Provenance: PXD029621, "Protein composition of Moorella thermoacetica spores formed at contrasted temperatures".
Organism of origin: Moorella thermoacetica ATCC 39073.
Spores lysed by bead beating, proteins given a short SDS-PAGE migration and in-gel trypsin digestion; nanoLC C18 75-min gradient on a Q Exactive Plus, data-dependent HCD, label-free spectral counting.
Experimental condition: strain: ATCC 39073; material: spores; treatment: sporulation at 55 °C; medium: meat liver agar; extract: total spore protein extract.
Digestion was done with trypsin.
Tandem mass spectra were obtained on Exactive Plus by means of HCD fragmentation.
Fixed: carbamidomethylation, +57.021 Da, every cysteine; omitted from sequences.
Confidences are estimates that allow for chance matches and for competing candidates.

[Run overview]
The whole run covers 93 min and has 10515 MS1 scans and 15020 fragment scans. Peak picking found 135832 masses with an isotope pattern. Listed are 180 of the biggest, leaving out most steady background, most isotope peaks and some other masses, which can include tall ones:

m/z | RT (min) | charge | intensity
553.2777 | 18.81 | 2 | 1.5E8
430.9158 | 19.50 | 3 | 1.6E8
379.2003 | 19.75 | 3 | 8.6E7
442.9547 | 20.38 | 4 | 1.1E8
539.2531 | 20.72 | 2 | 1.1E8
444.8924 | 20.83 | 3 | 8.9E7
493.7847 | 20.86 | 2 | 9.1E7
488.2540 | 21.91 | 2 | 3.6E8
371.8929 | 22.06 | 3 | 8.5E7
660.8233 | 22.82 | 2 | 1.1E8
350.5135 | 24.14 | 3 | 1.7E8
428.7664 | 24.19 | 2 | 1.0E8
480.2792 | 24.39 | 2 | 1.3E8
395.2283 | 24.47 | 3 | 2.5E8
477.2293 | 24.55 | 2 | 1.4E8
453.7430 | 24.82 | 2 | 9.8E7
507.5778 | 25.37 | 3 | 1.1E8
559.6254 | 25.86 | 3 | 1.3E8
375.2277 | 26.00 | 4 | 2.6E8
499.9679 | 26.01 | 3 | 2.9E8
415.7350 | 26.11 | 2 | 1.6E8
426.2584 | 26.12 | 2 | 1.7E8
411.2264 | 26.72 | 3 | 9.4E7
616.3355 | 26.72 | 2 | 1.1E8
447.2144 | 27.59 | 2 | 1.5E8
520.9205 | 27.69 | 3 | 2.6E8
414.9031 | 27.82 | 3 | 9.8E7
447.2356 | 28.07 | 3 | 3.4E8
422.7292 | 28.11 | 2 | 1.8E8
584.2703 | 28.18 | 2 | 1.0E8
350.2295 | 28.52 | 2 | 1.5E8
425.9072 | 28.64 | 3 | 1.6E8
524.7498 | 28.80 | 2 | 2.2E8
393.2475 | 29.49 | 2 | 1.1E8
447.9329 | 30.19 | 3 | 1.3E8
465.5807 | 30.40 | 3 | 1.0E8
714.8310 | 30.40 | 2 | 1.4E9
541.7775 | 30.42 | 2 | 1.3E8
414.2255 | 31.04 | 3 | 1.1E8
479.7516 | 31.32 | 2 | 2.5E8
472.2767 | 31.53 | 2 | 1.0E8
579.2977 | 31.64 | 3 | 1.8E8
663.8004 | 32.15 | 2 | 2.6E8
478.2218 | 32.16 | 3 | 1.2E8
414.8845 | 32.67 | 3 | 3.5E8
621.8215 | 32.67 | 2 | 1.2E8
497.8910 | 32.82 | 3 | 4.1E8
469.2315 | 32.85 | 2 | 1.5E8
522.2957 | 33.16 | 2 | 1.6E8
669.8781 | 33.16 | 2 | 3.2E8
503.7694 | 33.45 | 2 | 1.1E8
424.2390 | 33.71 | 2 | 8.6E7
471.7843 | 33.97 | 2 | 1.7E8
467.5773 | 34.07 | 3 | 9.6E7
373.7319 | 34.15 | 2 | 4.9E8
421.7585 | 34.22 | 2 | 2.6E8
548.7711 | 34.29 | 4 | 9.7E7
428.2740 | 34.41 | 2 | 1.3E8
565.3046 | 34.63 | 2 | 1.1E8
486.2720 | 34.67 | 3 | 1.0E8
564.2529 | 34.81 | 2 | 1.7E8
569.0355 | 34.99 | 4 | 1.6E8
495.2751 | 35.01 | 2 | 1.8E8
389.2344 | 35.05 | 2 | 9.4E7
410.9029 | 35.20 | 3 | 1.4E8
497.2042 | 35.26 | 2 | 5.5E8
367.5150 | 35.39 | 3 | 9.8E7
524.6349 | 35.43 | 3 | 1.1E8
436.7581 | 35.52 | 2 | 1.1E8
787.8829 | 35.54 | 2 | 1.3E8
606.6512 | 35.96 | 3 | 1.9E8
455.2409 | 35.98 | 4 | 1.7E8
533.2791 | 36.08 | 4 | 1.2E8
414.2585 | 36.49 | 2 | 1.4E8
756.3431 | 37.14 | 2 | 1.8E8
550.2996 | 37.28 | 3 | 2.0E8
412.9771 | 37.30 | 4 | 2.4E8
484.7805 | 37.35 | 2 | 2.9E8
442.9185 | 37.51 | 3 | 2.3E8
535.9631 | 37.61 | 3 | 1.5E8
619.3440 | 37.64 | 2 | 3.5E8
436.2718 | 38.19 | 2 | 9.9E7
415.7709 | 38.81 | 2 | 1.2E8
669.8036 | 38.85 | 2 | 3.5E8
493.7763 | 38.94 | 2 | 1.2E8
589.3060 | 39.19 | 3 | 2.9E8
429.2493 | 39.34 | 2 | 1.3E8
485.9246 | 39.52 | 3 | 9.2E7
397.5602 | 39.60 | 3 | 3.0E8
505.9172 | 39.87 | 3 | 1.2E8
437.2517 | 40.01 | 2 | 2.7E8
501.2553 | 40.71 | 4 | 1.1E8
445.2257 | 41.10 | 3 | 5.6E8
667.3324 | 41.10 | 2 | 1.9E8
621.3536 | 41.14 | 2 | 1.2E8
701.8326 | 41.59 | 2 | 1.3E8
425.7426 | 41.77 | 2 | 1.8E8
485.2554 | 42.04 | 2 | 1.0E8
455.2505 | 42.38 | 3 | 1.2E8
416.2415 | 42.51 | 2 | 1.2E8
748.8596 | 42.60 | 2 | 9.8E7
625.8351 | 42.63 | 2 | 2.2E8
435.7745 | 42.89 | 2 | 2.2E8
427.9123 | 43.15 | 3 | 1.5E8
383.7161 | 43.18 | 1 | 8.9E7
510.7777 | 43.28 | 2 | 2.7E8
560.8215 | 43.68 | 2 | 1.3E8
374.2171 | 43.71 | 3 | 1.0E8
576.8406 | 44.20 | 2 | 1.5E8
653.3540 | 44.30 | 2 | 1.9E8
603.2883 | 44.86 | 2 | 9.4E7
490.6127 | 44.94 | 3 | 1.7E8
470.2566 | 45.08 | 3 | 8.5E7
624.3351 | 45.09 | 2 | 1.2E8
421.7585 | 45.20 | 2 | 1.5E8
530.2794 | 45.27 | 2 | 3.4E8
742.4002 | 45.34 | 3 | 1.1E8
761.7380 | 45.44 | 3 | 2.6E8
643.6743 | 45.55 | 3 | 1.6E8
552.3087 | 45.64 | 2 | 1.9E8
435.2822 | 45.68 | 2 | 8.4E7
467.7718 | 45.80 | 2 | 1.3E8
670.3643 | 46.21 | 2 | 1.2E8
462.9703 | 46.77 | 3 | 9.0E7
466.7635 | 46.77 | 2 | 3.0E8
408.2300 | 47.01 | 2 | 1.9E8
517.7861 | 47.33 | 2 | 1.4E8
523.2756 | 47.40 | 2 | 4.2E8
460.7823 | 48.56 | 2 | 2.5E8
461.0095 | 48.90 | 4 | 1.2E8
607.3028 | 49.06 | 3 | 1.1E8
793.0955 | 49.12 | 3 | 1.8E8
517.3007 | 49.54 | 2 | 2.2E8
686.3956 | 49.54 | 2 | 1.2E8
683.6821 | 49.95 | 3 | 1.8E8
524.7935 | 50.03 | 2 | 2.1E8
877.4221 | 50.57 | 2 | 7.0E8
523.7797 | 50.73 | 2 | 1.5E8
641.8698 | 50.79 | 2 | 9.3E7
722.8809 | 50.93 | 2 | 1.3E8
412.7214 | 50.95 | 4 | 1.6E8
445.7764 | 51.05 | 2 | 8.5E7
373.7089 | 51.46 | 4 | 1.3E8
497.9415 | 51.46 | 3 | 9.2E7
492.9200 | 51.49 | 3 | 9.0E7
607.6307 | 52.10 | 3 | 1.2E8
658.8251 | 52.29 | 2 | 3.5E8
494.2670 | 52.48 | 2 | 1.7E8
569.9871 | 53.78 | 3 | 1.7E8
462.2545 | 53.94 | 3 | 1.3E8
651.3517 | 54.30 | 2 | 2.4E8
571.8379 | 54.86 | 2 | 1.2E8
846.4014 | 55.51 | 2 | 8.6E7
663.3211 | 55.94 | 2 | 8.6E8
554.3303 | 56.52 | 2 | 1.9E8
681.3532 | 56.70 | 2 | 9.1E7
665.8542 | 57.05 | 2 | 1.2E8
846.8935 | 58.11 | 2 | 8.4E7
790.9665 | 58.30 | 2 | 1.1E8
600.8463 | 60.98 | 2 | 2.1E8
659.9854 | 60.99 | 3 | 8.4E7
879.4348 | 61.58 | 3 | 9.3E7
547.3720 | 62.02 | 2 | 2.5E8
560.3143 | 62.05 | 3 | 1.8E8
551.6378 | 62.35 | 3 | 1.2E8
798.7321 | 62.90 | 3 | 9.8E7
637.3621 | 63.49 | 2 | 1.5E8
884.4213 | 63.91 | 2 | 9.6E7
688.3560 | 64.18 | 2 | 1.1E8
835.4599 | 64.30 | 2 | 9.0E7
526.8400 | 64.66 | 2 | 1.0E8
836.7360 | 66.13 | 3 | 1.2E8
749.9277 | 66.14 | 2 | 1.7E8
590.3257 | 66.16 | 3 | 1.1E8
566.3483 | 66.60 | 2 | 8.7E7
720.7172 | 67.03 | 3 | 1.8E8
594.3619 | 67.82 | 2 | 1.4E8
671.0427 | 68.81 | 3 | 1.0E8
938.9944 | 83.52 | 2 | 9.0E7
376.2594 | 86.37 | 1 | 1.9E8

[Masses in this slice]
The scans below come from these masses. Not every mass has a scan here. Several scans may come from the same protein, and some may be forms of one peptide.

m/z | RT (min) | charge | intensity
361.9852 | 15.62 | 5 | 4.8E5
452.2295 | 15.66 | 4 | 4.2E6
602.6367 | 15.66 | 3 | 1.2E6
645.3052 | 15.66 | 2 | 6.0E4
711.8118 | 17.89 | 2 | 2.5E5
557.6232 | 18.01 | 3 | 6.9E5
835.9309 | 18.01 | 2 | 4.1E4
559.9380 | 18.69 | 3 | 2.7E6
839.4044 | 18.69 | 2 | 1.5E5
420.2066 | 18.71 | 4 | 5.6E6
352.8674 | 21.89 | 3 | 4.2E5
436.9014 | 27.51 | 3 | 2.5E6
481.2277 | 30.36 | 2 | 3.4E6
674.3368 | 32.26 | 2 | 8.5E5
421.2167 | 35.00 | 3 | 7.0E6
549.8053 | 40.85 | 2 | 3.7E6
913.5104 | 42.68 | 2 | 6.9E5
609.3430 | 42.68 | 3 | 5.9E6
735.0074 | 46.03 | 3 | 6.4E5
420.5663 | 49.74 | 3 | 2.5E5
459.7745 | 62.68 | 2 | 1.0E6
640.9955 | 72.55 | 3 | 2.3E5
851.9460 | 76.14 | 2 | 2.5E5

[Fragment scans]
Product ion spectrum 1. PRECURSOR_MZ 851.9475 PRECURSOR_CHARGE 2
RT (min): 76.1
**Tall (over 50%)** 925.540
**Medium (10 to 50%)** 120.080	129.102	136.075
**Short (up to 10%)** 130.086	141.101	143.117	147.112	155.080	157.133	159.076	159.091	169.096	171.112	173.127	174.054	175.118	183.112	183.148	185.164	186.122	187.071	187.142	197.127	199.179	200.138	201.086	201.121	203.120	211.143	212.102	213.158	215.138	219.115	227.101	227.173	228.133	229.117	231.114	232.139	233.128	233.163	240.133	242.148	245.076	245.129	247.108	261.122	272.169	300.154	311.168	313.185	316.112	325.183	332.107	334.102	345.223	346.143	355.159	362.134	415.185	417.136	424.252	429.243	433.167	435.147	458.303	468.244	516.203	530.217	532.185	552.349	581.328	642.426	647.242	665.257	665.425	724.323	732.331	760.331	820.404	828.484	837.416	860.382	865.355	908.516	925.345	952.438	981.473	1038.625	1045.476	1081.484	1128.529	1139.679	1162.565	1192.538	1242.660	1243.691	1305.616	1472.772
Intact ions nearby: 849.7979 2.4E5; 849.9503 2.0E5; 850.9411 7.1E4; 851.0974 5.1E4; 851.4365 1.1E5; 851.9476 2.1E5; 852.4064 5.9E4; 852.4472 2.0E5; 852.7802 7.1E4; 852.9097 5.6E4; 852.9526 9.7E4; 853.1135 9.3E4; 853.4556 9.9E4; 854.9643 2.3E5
Putative peptide: not identified

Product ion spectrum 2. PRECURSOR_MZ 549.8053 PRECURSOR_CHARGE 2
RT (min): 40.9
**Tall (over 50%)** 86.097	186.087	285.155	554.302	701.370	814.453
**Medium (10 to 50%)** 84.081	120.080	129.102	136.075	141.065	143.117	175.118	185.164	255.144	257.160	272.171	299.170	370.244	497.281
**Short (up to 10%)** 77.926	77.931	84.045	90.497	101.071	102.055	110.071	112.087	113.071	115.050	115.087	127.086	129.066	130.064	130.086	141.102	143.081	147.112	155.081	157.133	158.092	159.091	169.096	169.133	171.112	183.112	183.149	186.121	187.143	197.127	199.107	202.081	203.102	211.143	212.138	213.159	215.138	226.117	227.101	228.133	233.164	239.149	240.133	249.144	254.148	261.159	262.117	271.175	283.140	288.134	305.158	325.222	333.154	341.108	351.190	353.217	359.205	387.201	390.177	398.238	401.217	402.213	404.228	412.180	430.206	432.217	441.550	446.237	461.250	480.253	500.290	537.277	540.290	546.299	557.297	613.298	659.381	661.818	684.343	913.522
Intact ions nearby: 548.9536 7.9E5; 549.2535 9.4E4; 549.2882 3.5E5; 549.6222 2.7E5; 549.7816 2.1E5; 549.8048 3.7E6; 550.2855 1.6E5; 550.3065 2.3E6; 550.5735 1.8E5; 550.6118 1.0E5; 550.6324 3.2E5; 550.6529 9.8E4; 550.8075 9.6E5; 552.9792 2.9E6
Putative peptide: GGAVIFGPQPR
Estimated confidence: almost certain
Matched peaks:
84.05  imm Q-NH3
86.10  imm L/I
101.07  imm Q
112.09  imm R-NH3
115.05  b2
120.08  imm F
127.09  internal GP-CO
129.07  internal GA
143.12  internal AV-CO
155.08  internal GP
158.09  a3
171.11  internal AV
175.12  y1
185.16  internal VI-CO
186.09  b3
213.16  internal VI
226.12  internal PQ
228.13  internal GAV
233.16  internal IF-CO
255.14  y2-NH3
257.16  a4
261.16  internal IF
272.17  y2
283.14  internal GPQ
285.16  b4
351.19  y6 2+
370.24  a5
398.24  b5
430.21  internal FGPQ
480.25  y4-NH3
497.28  y4
537.28  y5-NH3
554.30  y5
684.34  y6-NH3
701.37  y6
814.45  y7
913.52  y8

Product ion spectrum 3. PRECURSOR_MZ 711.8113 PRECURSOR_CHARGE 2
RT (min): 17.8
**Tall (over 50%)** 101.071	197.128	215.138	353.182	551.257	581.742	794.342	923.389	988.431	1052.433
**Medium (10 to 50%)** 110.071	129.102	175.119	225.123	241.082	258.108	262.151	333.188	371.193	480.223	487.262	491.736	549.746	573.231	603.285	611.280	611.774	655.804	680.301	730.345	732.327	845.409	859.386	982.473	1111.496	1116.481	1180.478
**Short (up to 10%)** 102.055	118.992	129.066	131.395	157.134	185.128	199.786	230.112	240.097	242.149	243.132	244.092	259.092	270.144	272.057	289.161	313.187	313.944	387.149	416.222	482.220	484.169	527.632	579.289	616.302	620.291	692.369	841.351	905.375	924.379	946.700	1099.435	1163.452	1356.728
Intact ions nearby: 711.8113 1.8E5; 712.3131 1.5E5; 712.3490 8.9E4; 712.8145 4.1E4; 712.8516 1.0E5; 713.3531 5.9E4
Putative peptide: EIQEENEAM[Oxidation]ASR
Estimated confidence: almost certain
Matched peaks:
101.07  imm Q
102.06  a1
175.12  y1
215.14  a2
225.12  b2-H2O
230.11  internal QE-CO
240.10  internal QE-H2O
241.08  internal EE-H2O
242.15  internal IQ
243.13  b2
244.09  internal EN
258.11  internal QE
259.09  internal EE
262.15  y2
333.19  y3
353.18  b3-H2O
371.19  b3
387.15  internal QEE
416.22  y4-CH4SO
480.22  y4
482.22  b4-H2O
487.26  y5-CH4SO
551.26  y5
581.74  y10-H2O 2+
616.30  y6-CH4SO
680.30  y6
730.35  y7-CH4SO
794.34  y7
859.39  y8-CH4SO
905.38  y8-H2O
923.39  y8
988.43  y9-CH4SO
1052.43  y9
1163.45  y10-NH3
1180.48  y10
Probably mixed in: IAQEHIENAENR/2 at m/z 712.35, with b2 185.13, y2 289.16, b3 313.19, b5 579.29, y5 603.29, b6 692.37, y6 732.33, y7 845.41, y8 982.47

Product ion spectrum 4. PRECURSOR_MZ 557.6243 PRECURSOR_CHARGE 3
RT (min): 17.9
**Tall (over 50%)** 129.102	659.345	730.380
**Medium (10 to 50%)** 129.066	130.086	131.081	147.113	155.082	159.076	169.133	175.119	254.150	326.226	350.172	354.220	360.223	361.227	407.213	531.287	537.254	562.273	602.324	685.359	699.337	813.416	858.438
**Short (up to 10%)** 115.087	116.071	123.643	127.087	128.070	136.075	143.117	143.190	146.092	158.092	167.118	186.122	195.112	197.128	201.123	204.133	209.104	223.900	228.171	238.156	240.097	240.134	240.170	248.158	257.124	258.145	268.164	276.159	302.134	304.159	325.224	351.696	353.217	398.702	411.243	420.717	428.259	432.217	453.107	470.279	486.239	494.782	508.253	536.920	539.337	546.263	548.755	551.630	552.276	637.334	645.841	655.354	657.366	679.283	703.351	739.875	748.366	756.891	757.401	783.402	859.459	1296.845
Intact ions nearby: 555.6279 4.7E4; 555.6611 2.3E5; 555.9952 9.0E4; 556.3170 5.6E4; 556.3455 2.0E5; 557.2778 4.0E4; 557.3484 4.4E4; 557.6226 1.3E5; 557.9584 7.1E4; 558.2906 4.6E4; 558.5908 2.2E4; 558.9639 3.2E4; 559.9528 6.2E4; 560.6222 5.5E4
Putative peptide: SALREQQQAGAVQER
Estimated confidence: almost certain
Matched peaks:
129.07  internal AG
131.08  a2
158.09  y1-NH3
159.08  b2
175.12  y1
254.15  b3-H2O
257.12  internal QQ
304.16  y2
398.70  b7-NH3 2+
407.21  b7 2+
420.72  y8-H2O 2+
428.26  b4
432.22  y3
531.29  y4
562.27  b11-NH3 2+
602.32  y5
657.37  a6
659.35  y6
685.36  b6
730.38  y7
739.88  b14-H2O 2+
756.89  y13 2+
783.40  y14-H2O 2+
813.42  b7
858.44  y8

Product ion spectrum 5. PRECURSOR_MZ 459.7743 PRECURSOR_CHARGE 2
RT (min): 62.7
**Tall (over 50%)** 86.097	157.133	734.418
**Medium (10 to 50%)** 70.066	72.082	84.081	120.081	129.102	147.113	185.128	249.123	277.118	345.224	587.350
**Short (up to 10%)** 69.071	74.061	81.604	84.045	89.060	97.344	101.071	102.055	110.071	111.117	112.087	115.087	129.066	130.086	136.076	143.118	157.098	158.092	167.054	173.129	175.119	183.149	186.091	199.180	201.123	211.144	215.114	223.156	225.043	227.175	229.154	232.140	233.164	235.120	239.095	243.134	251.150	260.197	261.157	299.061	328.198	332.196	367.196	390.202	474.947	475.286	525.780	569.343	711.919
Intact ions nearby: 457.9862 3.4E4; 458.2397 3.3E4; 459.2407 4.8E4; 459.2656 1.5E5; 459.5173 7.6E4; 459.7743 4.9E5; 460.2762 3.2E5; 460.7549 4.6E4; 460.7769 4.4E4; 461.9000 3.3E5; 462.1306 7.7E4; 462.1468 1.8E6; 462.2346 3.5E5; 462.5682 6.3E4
Putative peptide: AIFELLGR
Estimated confidence: almost certain
Matched peaks:
84.05  imm E-H2O
86.10  imm L/I
102.06  imm E
112.09  imm R-NH3
120.08  imm F
157.13  a2
158.09  y1-NH3
175.12  y1
185.13  b2
199.18  internal LL-CO
215.11  y2-NH3
227.18  internal LL
232.14  y2
243.13  internal EL
249.12  internal FE-CO
277.12  internal FE
328.20  y3-NH3
332.20  b3
345.22  y3
390.20  internal IFE
569.34  y5-H2O
587.35  y5
734.42  y6

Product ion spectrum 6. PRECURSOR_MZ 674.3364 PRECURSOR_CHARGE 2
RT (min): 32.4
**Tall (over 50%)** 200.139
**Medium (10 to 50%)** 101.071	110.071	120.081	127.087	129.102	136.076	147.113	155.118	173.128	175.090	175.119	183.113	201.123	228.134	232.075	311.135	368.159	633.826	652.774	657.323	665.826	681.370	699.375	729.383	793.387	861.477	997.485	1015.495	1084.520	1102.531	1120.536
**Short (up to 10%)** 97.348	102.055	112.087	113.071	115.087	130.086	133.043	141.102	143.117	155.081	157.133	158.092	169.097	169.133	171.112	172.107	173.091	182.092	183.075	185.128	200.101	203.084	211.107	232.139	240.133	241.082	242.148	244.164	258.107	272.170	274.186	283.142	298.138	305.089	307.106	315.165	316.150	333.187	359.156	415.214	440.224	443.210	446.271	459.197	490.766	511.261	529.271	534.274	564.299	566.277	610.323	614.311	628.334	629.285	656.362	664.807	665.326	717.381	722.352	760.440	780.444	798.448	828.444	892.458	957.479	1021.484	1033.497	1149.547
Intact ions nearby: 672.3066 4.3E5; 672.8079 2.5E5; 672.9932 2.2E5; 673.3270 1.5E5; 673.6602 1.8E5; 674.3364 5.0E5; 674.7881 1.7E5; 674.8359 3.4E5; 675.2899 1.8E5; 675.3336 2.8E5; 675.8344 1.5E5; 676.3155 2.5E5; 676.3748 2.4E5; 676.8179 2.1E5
Putative peptide: SDFHTATAAISAR
Estimated confidence: almost certain
Matched peaks:
110.07  imm H
112.09  imm R-NH3
120.08  imm F
158.09  y1-NH3
175.12  y1
315.17  internal ATAA
333.19  y3
446.27  y4
490.77  y10-H2O 2+
564.30  y11-H2O 2+
665.33  precursor-H2O 2+
665.83  precursor-NH3 2+
760.44  y8
861.48  y9
997.49  b10-H2O
1015.50  b10
1084.52  b11-H2O
1102.53  b11

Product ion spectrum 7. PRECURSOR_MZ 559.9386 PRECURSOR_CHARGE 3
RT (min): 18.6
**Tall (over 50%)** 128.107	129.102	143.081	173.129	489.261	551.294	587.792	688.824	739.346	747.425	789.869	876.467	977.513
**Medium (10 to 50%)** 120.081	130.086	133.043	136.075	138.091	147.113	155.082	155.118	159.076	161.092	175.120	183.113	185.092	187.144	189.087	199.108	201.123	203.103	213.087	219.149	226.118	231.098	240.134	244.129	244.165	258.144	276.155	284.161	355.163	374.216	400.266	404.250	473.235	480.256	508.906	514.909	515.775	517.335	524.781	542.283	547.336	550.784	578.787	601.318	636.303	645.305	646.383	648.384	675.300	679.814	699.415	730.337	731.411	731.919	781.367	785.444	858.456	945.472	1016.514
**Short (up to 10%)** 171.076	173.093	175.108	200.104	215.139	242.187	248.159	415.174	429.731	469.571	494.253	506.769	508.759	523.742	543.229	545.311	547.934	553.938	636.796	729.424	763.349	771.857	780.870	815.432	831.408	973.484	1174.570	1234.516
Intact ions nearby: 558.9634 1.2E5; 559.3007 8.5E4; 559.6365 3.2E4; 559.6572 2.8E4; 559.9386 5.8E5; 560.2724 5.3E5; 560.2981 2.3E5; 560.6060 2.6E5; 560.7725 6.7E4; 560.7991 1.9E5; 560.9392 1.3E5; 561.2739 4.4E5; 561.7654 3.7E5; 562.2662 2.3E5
Putative peptide: VTTSDGTACHTFRPK
Estimated confidence: almost certain
Matched peaks:
120.08  imm F
129.10  y1-H2O
130.09  y1-NH3
133.04  imm C(cam)
147.11  y1
173.13  a2
183.11  b2-H2O
201.12  b2
244.17  y2
284.16  b3-H2O
400.27  y3
473.24  y7 2+
508.76  y8 2+
542.28  internal HTFR
547.34  y4
553.94  precursor-H2O 3+
578.79  y10-H2O 2+
587.79  y10 2+
636.30  y11-H2O 2+
636.80  y11-NH3 2+
645.31  y11 2+
648.38  y5
679.81  y12-H2O 2+
688.82  y12 2+
730.34  y13-H2O 2+
739.35  y13 2+
780.87  y14-H2O 2+
785.44  y6
789.87  y14 2+
945.47  y7
1016.51  y8
1174.57  y10

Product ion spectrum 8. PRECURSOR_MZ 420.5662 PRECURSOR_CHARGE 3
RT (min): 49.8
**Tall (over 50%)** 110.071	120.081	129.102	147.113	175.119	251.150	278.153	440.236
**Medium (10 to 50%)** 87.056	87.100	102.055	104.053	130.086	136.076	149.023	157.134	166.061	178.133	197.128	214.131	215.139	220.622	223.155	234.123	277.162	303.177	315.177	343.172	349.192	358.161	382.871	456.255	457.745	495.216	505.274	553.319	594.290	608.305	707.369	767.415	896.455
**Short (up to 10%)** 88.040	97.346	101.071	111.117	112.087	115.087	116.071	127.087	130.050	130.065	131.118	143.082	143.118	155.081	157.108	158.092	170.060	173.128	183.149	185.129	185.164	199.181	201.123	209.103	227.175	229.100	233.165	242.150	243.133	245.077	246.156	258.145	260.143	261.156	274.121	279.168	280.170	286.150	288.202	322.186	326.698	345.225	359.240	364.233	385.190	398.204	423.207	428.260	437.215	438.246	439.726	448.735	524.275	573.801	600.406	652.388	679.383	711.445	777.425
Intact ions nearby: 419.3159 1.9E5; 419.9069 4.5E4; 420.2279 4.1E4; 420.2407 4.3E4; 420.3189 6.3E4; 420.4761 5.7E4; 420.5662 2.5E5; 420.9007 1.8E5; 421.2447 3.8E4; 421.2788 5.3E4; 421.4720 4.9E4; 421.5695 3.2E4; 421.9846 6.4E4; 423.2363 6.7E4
Putative peptide: none found

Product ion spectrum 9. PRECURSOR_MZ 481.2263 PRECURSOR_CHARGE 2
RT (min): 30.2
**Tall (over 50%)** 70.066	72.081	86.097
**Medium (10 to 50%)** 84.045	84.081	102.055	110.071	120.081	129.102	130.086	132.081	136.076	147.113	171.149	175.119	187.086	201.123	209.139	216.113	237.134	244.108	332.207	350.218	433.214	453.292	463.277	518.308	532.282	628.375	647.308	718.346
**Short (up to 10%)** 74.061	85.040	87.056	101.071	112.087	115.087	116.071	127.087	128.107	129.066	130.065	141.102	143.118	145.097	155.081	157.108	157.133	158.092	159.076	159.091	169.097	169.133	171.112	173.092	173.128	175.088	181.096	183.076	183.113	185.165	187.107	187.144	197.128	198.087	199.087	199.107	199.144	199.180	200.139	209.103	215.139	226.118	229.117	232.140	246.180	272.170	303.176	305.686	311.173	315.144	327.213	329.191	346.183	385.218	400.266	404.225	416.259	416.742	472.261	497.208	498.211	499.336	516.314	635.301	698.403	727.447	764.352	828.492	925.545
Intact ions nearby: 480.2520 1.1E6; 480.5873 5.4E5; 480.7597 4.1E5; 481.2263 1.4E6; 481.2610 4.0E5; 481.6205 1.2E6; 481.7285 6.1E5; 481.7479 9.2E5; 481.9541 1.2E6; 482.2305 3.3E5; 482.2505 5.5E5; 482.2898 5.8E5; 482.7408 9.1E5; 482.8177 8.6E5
Putative peptide: GWADVSGGGR
Estimated confidence: almost certain
Matched peaks:
72.08  imm V
112.09  imm R-NH3
157.11  y1-H2O
158.09  y1-NH3
159.09  imm W
175.12  y1
216.11  a2
232.14  y2
244.11  b2
315.14  b3
346.18  y4
433.21  y5
532.28  y6
647.31  y7
718.35  y8

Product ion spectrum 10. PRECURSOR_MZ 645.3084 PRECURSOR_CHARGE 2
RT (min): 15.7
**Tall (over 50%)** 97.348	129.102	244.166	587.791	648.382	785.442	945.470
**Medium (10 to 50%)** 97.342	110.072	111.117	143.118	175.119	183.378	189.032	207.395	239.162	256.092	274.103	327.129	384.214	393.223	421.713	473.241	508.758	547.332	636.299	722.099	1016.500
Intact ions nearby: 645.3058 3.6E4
Compared with scan 7, this peptide measures about 388.19 Da lighter. The peaks in common include that scan's y4, y5, y6, y7, y7 2+, y8, y8 2+ and y10 2+.
Putative peptide: DGTACHTFRPK
Estimated confidence: almost certain
Matched peaks:
110.07  imm H
129.10  y1-H2O
244.17  y2
256.09  b3-H2O
274.10  b3
327.13  b4-H2O
384.21  y6-H2O 2+
393.22  y6 2+
473.24  y7 2+
508.76  y8 2+
547.33  y4
587.79  y10 2+
636.30  precursor-H2O 2+
648.38  y5
785.44  y6
945.47  y7
1016.50  y8

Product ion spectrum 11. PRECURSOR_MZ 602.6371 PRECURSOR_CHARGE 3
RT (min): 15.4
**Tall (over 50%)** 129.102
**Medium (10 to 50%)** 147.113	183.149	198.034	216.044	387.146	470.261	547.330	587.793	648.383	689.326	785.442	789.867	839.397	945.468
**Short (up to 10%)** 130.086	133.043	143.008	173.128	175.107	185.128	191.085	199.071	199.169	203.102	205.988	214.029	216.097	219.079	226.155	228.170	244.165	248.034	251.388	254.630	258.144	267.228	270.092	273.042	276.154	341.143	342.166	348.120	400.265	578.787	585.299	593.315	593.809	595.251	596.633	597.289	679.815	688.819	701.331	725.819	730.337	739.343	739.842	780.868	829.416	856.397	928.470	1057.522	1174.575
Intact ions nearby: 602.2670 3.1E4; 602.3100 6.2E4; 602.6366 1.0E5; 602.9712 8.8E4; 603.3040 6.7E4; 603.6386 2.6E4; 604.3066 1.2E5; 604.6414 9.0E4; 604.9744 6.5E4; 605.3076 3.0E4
Relative to scan 7, the neutral mass is about 128.10 Da heavier. The peaks in common include that scan's y5, y6, y7, y10, y10 2+, y12 2+, y13 2+ and y14 2+.
Putative peptide: KVTTSDGTACHTFRPK
Estimated confidence: almost certain
Matched peaks:
129.10  y1-H2O
130.09  y1-NH3
133.04  imm C(cam)
147.11  y1
226.16  y2-H2O
228.17  b2
244.17  y2
400.27  y3
547.33  y4
578.79  y10-H2O 2+
587.79  y10 2+
596.63  precursor-H2O 3+
648.38  y5
679.82  y12-H2O 2+
688.82  y12 2+
730.34  y13-H2O 2+
739.34  y13 2+
739.84  y13 2+ iso1
780.87  y14-H2O 2+
785.44  y6
789.87  y14 2+
839.40  y15 2+
945.47  y7
1174.58  y10

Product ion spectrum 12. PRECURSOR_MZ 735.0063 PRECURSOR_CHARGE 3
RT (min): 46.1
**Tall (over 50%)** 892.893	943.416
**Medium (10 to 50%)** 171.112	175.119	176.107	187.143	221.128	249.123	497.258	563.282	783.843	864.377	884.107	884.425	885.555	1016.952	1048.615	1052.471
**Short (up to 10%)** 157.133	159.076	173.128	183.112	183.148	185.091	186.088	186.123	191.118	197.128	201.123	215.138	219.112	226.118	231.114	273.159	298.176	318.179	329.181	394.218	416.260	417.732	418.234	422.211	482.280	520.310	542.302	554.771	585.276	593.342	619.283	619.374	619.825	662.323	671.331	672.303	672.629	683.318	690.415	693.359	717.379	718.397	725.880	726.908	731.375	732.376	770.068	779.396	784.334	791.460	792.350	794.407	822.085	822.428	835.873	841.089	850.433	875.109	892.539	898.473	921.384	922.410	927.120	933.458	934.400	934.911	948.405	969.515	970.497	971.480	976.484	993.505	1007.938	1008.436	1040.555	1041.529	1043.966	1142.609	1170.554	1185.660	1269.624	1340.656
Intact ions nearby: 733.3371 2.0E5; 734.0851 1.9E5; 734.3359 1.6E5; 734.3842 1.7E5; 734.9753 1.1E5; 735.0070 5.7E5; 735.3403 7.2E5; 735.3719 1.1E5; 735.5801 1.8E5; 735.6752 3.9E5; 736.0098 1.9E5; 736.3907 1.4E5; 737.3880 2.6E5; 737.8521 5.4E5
Putative peptide: unknown

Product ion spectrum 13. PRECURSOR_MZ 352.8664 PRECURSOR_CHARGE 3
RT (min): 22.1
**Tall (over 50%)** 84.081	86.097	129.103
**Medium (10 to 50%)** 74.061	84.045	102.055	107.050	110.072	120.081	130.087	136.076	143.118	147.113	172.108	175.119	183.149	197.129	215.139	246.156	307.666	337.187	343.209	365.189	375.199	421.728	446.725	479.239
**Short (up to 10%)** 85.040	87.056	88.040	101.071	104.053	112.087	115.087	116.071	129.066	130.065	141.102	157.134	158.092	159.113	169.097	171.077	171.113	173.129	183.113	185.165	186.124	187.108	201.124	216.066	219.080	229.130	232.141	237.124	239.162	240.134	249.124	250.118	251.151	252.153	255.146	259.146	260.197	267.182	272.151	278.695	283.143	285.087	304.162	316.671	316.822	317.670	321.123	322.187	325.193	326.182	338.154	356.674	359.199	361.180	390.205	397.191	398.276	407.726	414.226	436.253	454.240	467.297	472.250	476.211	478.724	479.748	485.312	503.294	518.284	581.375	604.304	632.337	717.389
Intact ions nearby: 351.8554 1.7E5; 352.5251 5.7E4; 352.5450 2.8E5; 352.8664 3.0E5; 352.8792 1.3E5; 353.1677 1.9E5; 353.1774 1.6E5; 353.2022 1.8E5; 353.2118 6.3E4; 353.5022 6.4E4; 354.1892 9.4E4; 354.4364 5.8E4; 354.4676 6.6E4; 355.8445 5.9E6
Putative peptide: TKDMAHILK
Estimated confidence: highly likely
Matched peaks:
74.06  y1 2+
84.08  imm K-NH3
86.10  imm L/I
88.04  imm D
104.05  imm M
110.07  imm H
129.10  y1-H2O
130.09  y1-NH3
147.11  y1
260.20  y2
414.23  y7 2+
476.21  b4
581.38  y5

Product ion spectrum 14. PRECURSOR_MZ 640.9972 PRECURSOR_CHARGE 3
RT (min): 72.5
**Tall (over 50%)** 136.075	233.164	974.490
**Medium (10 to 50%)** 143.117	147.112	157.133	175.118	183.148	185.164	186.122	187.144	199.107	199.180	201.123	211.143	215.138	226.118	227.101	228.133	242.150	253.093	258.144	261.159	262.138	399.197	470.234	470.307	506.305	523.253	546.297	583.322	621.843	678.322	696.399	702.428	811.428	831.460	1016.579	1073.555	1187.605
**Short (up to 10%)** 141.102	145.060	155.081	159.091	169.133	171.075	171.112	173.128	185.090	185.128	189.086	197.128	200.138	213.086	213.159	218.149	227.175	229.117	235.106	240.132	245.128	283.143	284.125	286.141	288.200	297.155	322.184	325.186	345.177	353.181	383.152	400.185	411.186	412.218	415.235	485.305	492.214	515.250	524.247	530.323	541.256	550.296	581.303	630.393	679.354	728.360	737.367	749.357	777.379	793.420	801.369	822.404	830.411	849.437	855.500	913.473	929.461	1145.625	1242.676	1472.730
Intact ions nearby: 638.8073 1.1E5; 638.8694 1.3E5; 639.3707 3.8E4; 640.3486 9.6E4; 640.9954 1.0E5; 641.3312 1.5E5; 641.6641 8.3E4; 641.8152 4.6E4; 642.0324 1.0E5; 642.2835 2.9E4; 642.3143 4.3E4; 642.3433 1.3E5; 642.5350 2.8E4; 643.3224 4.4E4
Putative peptide: FLTSDGINVYDLLAHDK
Estimated confidence: almost certain
Matched peaks:
136.08  imm Y
143.12  internal GI-CO
147.11  y1
157.13  internal LA-CO
171.08  internal TS-H2O
171.11  internal GI
185.13  internal LA
187.14  internal LT-CO
189.09  internal TS
197.13  internal LT-H2O
199.18  internal LL-CO
200.14  internal IN-CO
201.12  internal DL-CO
215.14  internal LT
227.18  internal LL
228.13  internal IN
229.12  internal DL
233.16  a2
253.09  internal HD
261.16  b2
262.14  y2
322.18  internal LAH
399.20  y3
470.23  y4
583.32  y5
679.35  y12 2+
696.40  y6
728.36  y13-NH3 2+
793.42  y7-H2O
811.43  y7
822.40  y15-NH3 2+
830.41  b15 2+
929.46  b9-H2O
974.49  y8
1073.56  y9
1187.61  y10
1472.73  y13

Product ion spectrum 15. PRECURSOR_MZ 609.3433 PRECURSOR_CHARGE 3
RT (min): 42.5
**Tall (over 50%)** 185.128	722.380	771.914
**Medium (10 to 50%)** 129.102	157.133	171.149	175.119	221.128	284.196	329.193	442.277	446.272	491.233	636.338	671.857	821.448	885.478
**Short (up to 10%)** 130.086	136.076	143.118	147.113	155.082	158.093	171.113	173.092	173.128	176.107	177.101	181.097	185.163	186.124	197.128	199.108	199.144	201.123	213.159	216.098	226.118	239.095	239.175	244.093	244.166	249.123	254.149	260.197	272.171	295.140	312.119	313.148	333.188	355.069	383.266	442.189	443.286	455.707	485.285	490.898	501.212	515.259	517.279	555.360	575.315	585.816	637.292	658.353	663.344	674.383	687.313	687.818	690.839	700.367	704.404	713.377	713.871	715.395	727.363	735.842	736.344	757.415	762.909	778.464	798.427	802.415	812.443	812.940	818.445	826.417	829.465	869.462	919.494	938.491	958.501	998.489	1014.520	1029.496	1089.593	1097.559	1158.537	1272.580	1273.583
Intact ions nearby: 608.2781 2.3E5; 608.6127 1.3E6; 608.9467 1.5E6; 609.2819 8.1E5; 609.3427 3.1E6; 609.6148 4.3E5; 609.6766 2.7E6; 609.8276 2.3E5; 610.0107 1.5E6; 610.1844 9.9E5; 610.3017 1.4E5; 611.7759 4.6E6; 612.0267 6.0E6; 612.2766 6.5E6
Putative peptide: ALVVTATREPNVELSAR
Estimated confidence: almost certain
Matched peaks:
155.08  internal TA-H2O
157.13  a2
158.09  y1-NH3
171.15  internal VV-CO
173.09  internal TA
173.13  internal VT-CO
175.12  y1
185.13  b2
185.16  internal LV-CO
199.14  internal VV
201.12  internal VT
213.16  internal LV
284.20  b3
329.19  internal ATR
333.19  y3
383.27  b4
446.27  y4
575.32  y5
585.82  y10 2+
636.34  y11 2+
663.34  y12-NH3 2+
671.86  y12 2+
674.38  y6
713.38  y13-H2O 2+
713.87  y13-NH3 2+
722.38  y13 2+
762.91  y14-H2O 2+
771.91  y14 2+
812.44  y15-H2O 2+
812.94  y15-NH3 2+
821.45  y15 2+
885.48  y8
1014.52  y9

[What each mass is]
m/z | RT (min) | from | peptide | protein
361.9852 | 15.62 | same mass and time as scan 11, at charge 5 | KVTTSDGTACHTFRPK | DUF1540 domain-containing protein (A0A1D7XER5)
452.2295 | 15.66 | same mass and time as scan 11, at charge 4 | KVTTSDGTACHTFRPK | DUF1540 domain-containing protein (A0A1D7XER5)
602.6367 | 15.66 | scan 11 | KVTTSDGTACHTFRPK | DUF1540 domain-containing protein (A0A1D7XER5)
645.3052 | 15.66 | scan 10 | DGTACHTFRPK | DUF1540 domain-containing protein (A0A1D7XER5)
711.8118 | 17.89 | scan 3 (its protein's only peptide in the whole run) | EIQEENEAM[Oxidation]ASR | ATPase, E1-E2 type (Q2RK35) (rests on one peptide)
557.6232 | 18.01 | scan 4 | SALREQQQAGAVQER | Rad50/SbcC-type AAA domain-containing protein (Q2RL79)
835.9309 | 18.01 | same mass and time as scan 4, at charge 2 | SALREQQQAGAVQER | Rad50/SbcC-type AAA domain-containing protein (Q2RL79)
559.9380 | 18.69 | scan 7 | VTTSDGTACHTFRPK | DUF1540 domain-containing protein (A0A1D7XER5)
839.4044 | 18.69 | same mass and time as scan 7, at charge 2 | VTTSDGTACHTFRPK | DUF1540 domain-containing protein (A0A1D7XER5)
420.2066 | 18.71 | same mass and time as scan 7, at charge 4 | VTTSDGTACHTFRPK | DUF1540 domain-containing protein (A0A1D7XER5)
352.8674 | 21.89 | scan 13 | TKDMAHILK | rplD
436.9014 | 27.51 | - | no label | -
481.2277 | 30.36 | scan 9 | GWADVSGGGR | rplD
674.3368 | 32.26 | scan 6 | SDFHTATAAISAR | Rad50/SbcC-type AAA domain-containing protein (Q2RL79)
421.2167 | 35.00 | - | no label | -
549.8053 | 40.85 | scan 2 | GGAVIFGPQPR | rplD
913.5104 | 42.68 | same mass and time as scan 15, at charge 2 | ALVVTATREPNVELSAR | rplD
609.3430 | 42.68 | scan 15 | ALVVTATREPNVELSAR | rplD
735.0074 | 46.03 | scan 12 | no label | -
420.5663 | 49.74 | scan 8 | no label | -
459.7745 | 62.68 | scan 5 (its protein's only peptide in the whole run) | AIFELLGR | FAD linked oxidase-like protein (Q2RMG2) (rests on one peptide)
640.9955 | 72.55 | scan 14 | FLTSDGINVYDLLAHDK | rplD
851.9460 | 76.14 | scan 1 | no label | -

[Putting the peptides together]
- Scans 2, 9, 13, 14 and 15: 5 peptides of Large ribosomal subunit protein uL4 (rplD, Q2RFP8). These scans cover residues 53-62, 85-95, 136-144, 152-168 and 175-191 of its 207 residues.
- Scans 4 and 6: 2 peptides of Rad50/SbcC-type AAA domain-containing protein (Moth_0480, Q2RL79). These scans cover residues 277-291 and 690-702 of its 1194 residues.
- Scans 7, 10 and 11: 3 peptides of DUF1540 domain-containing protein (Maut_02966, A0A1D7XER5, Neomoorella thermoacetica). These scans cover residues 33-48 of its 50 residues.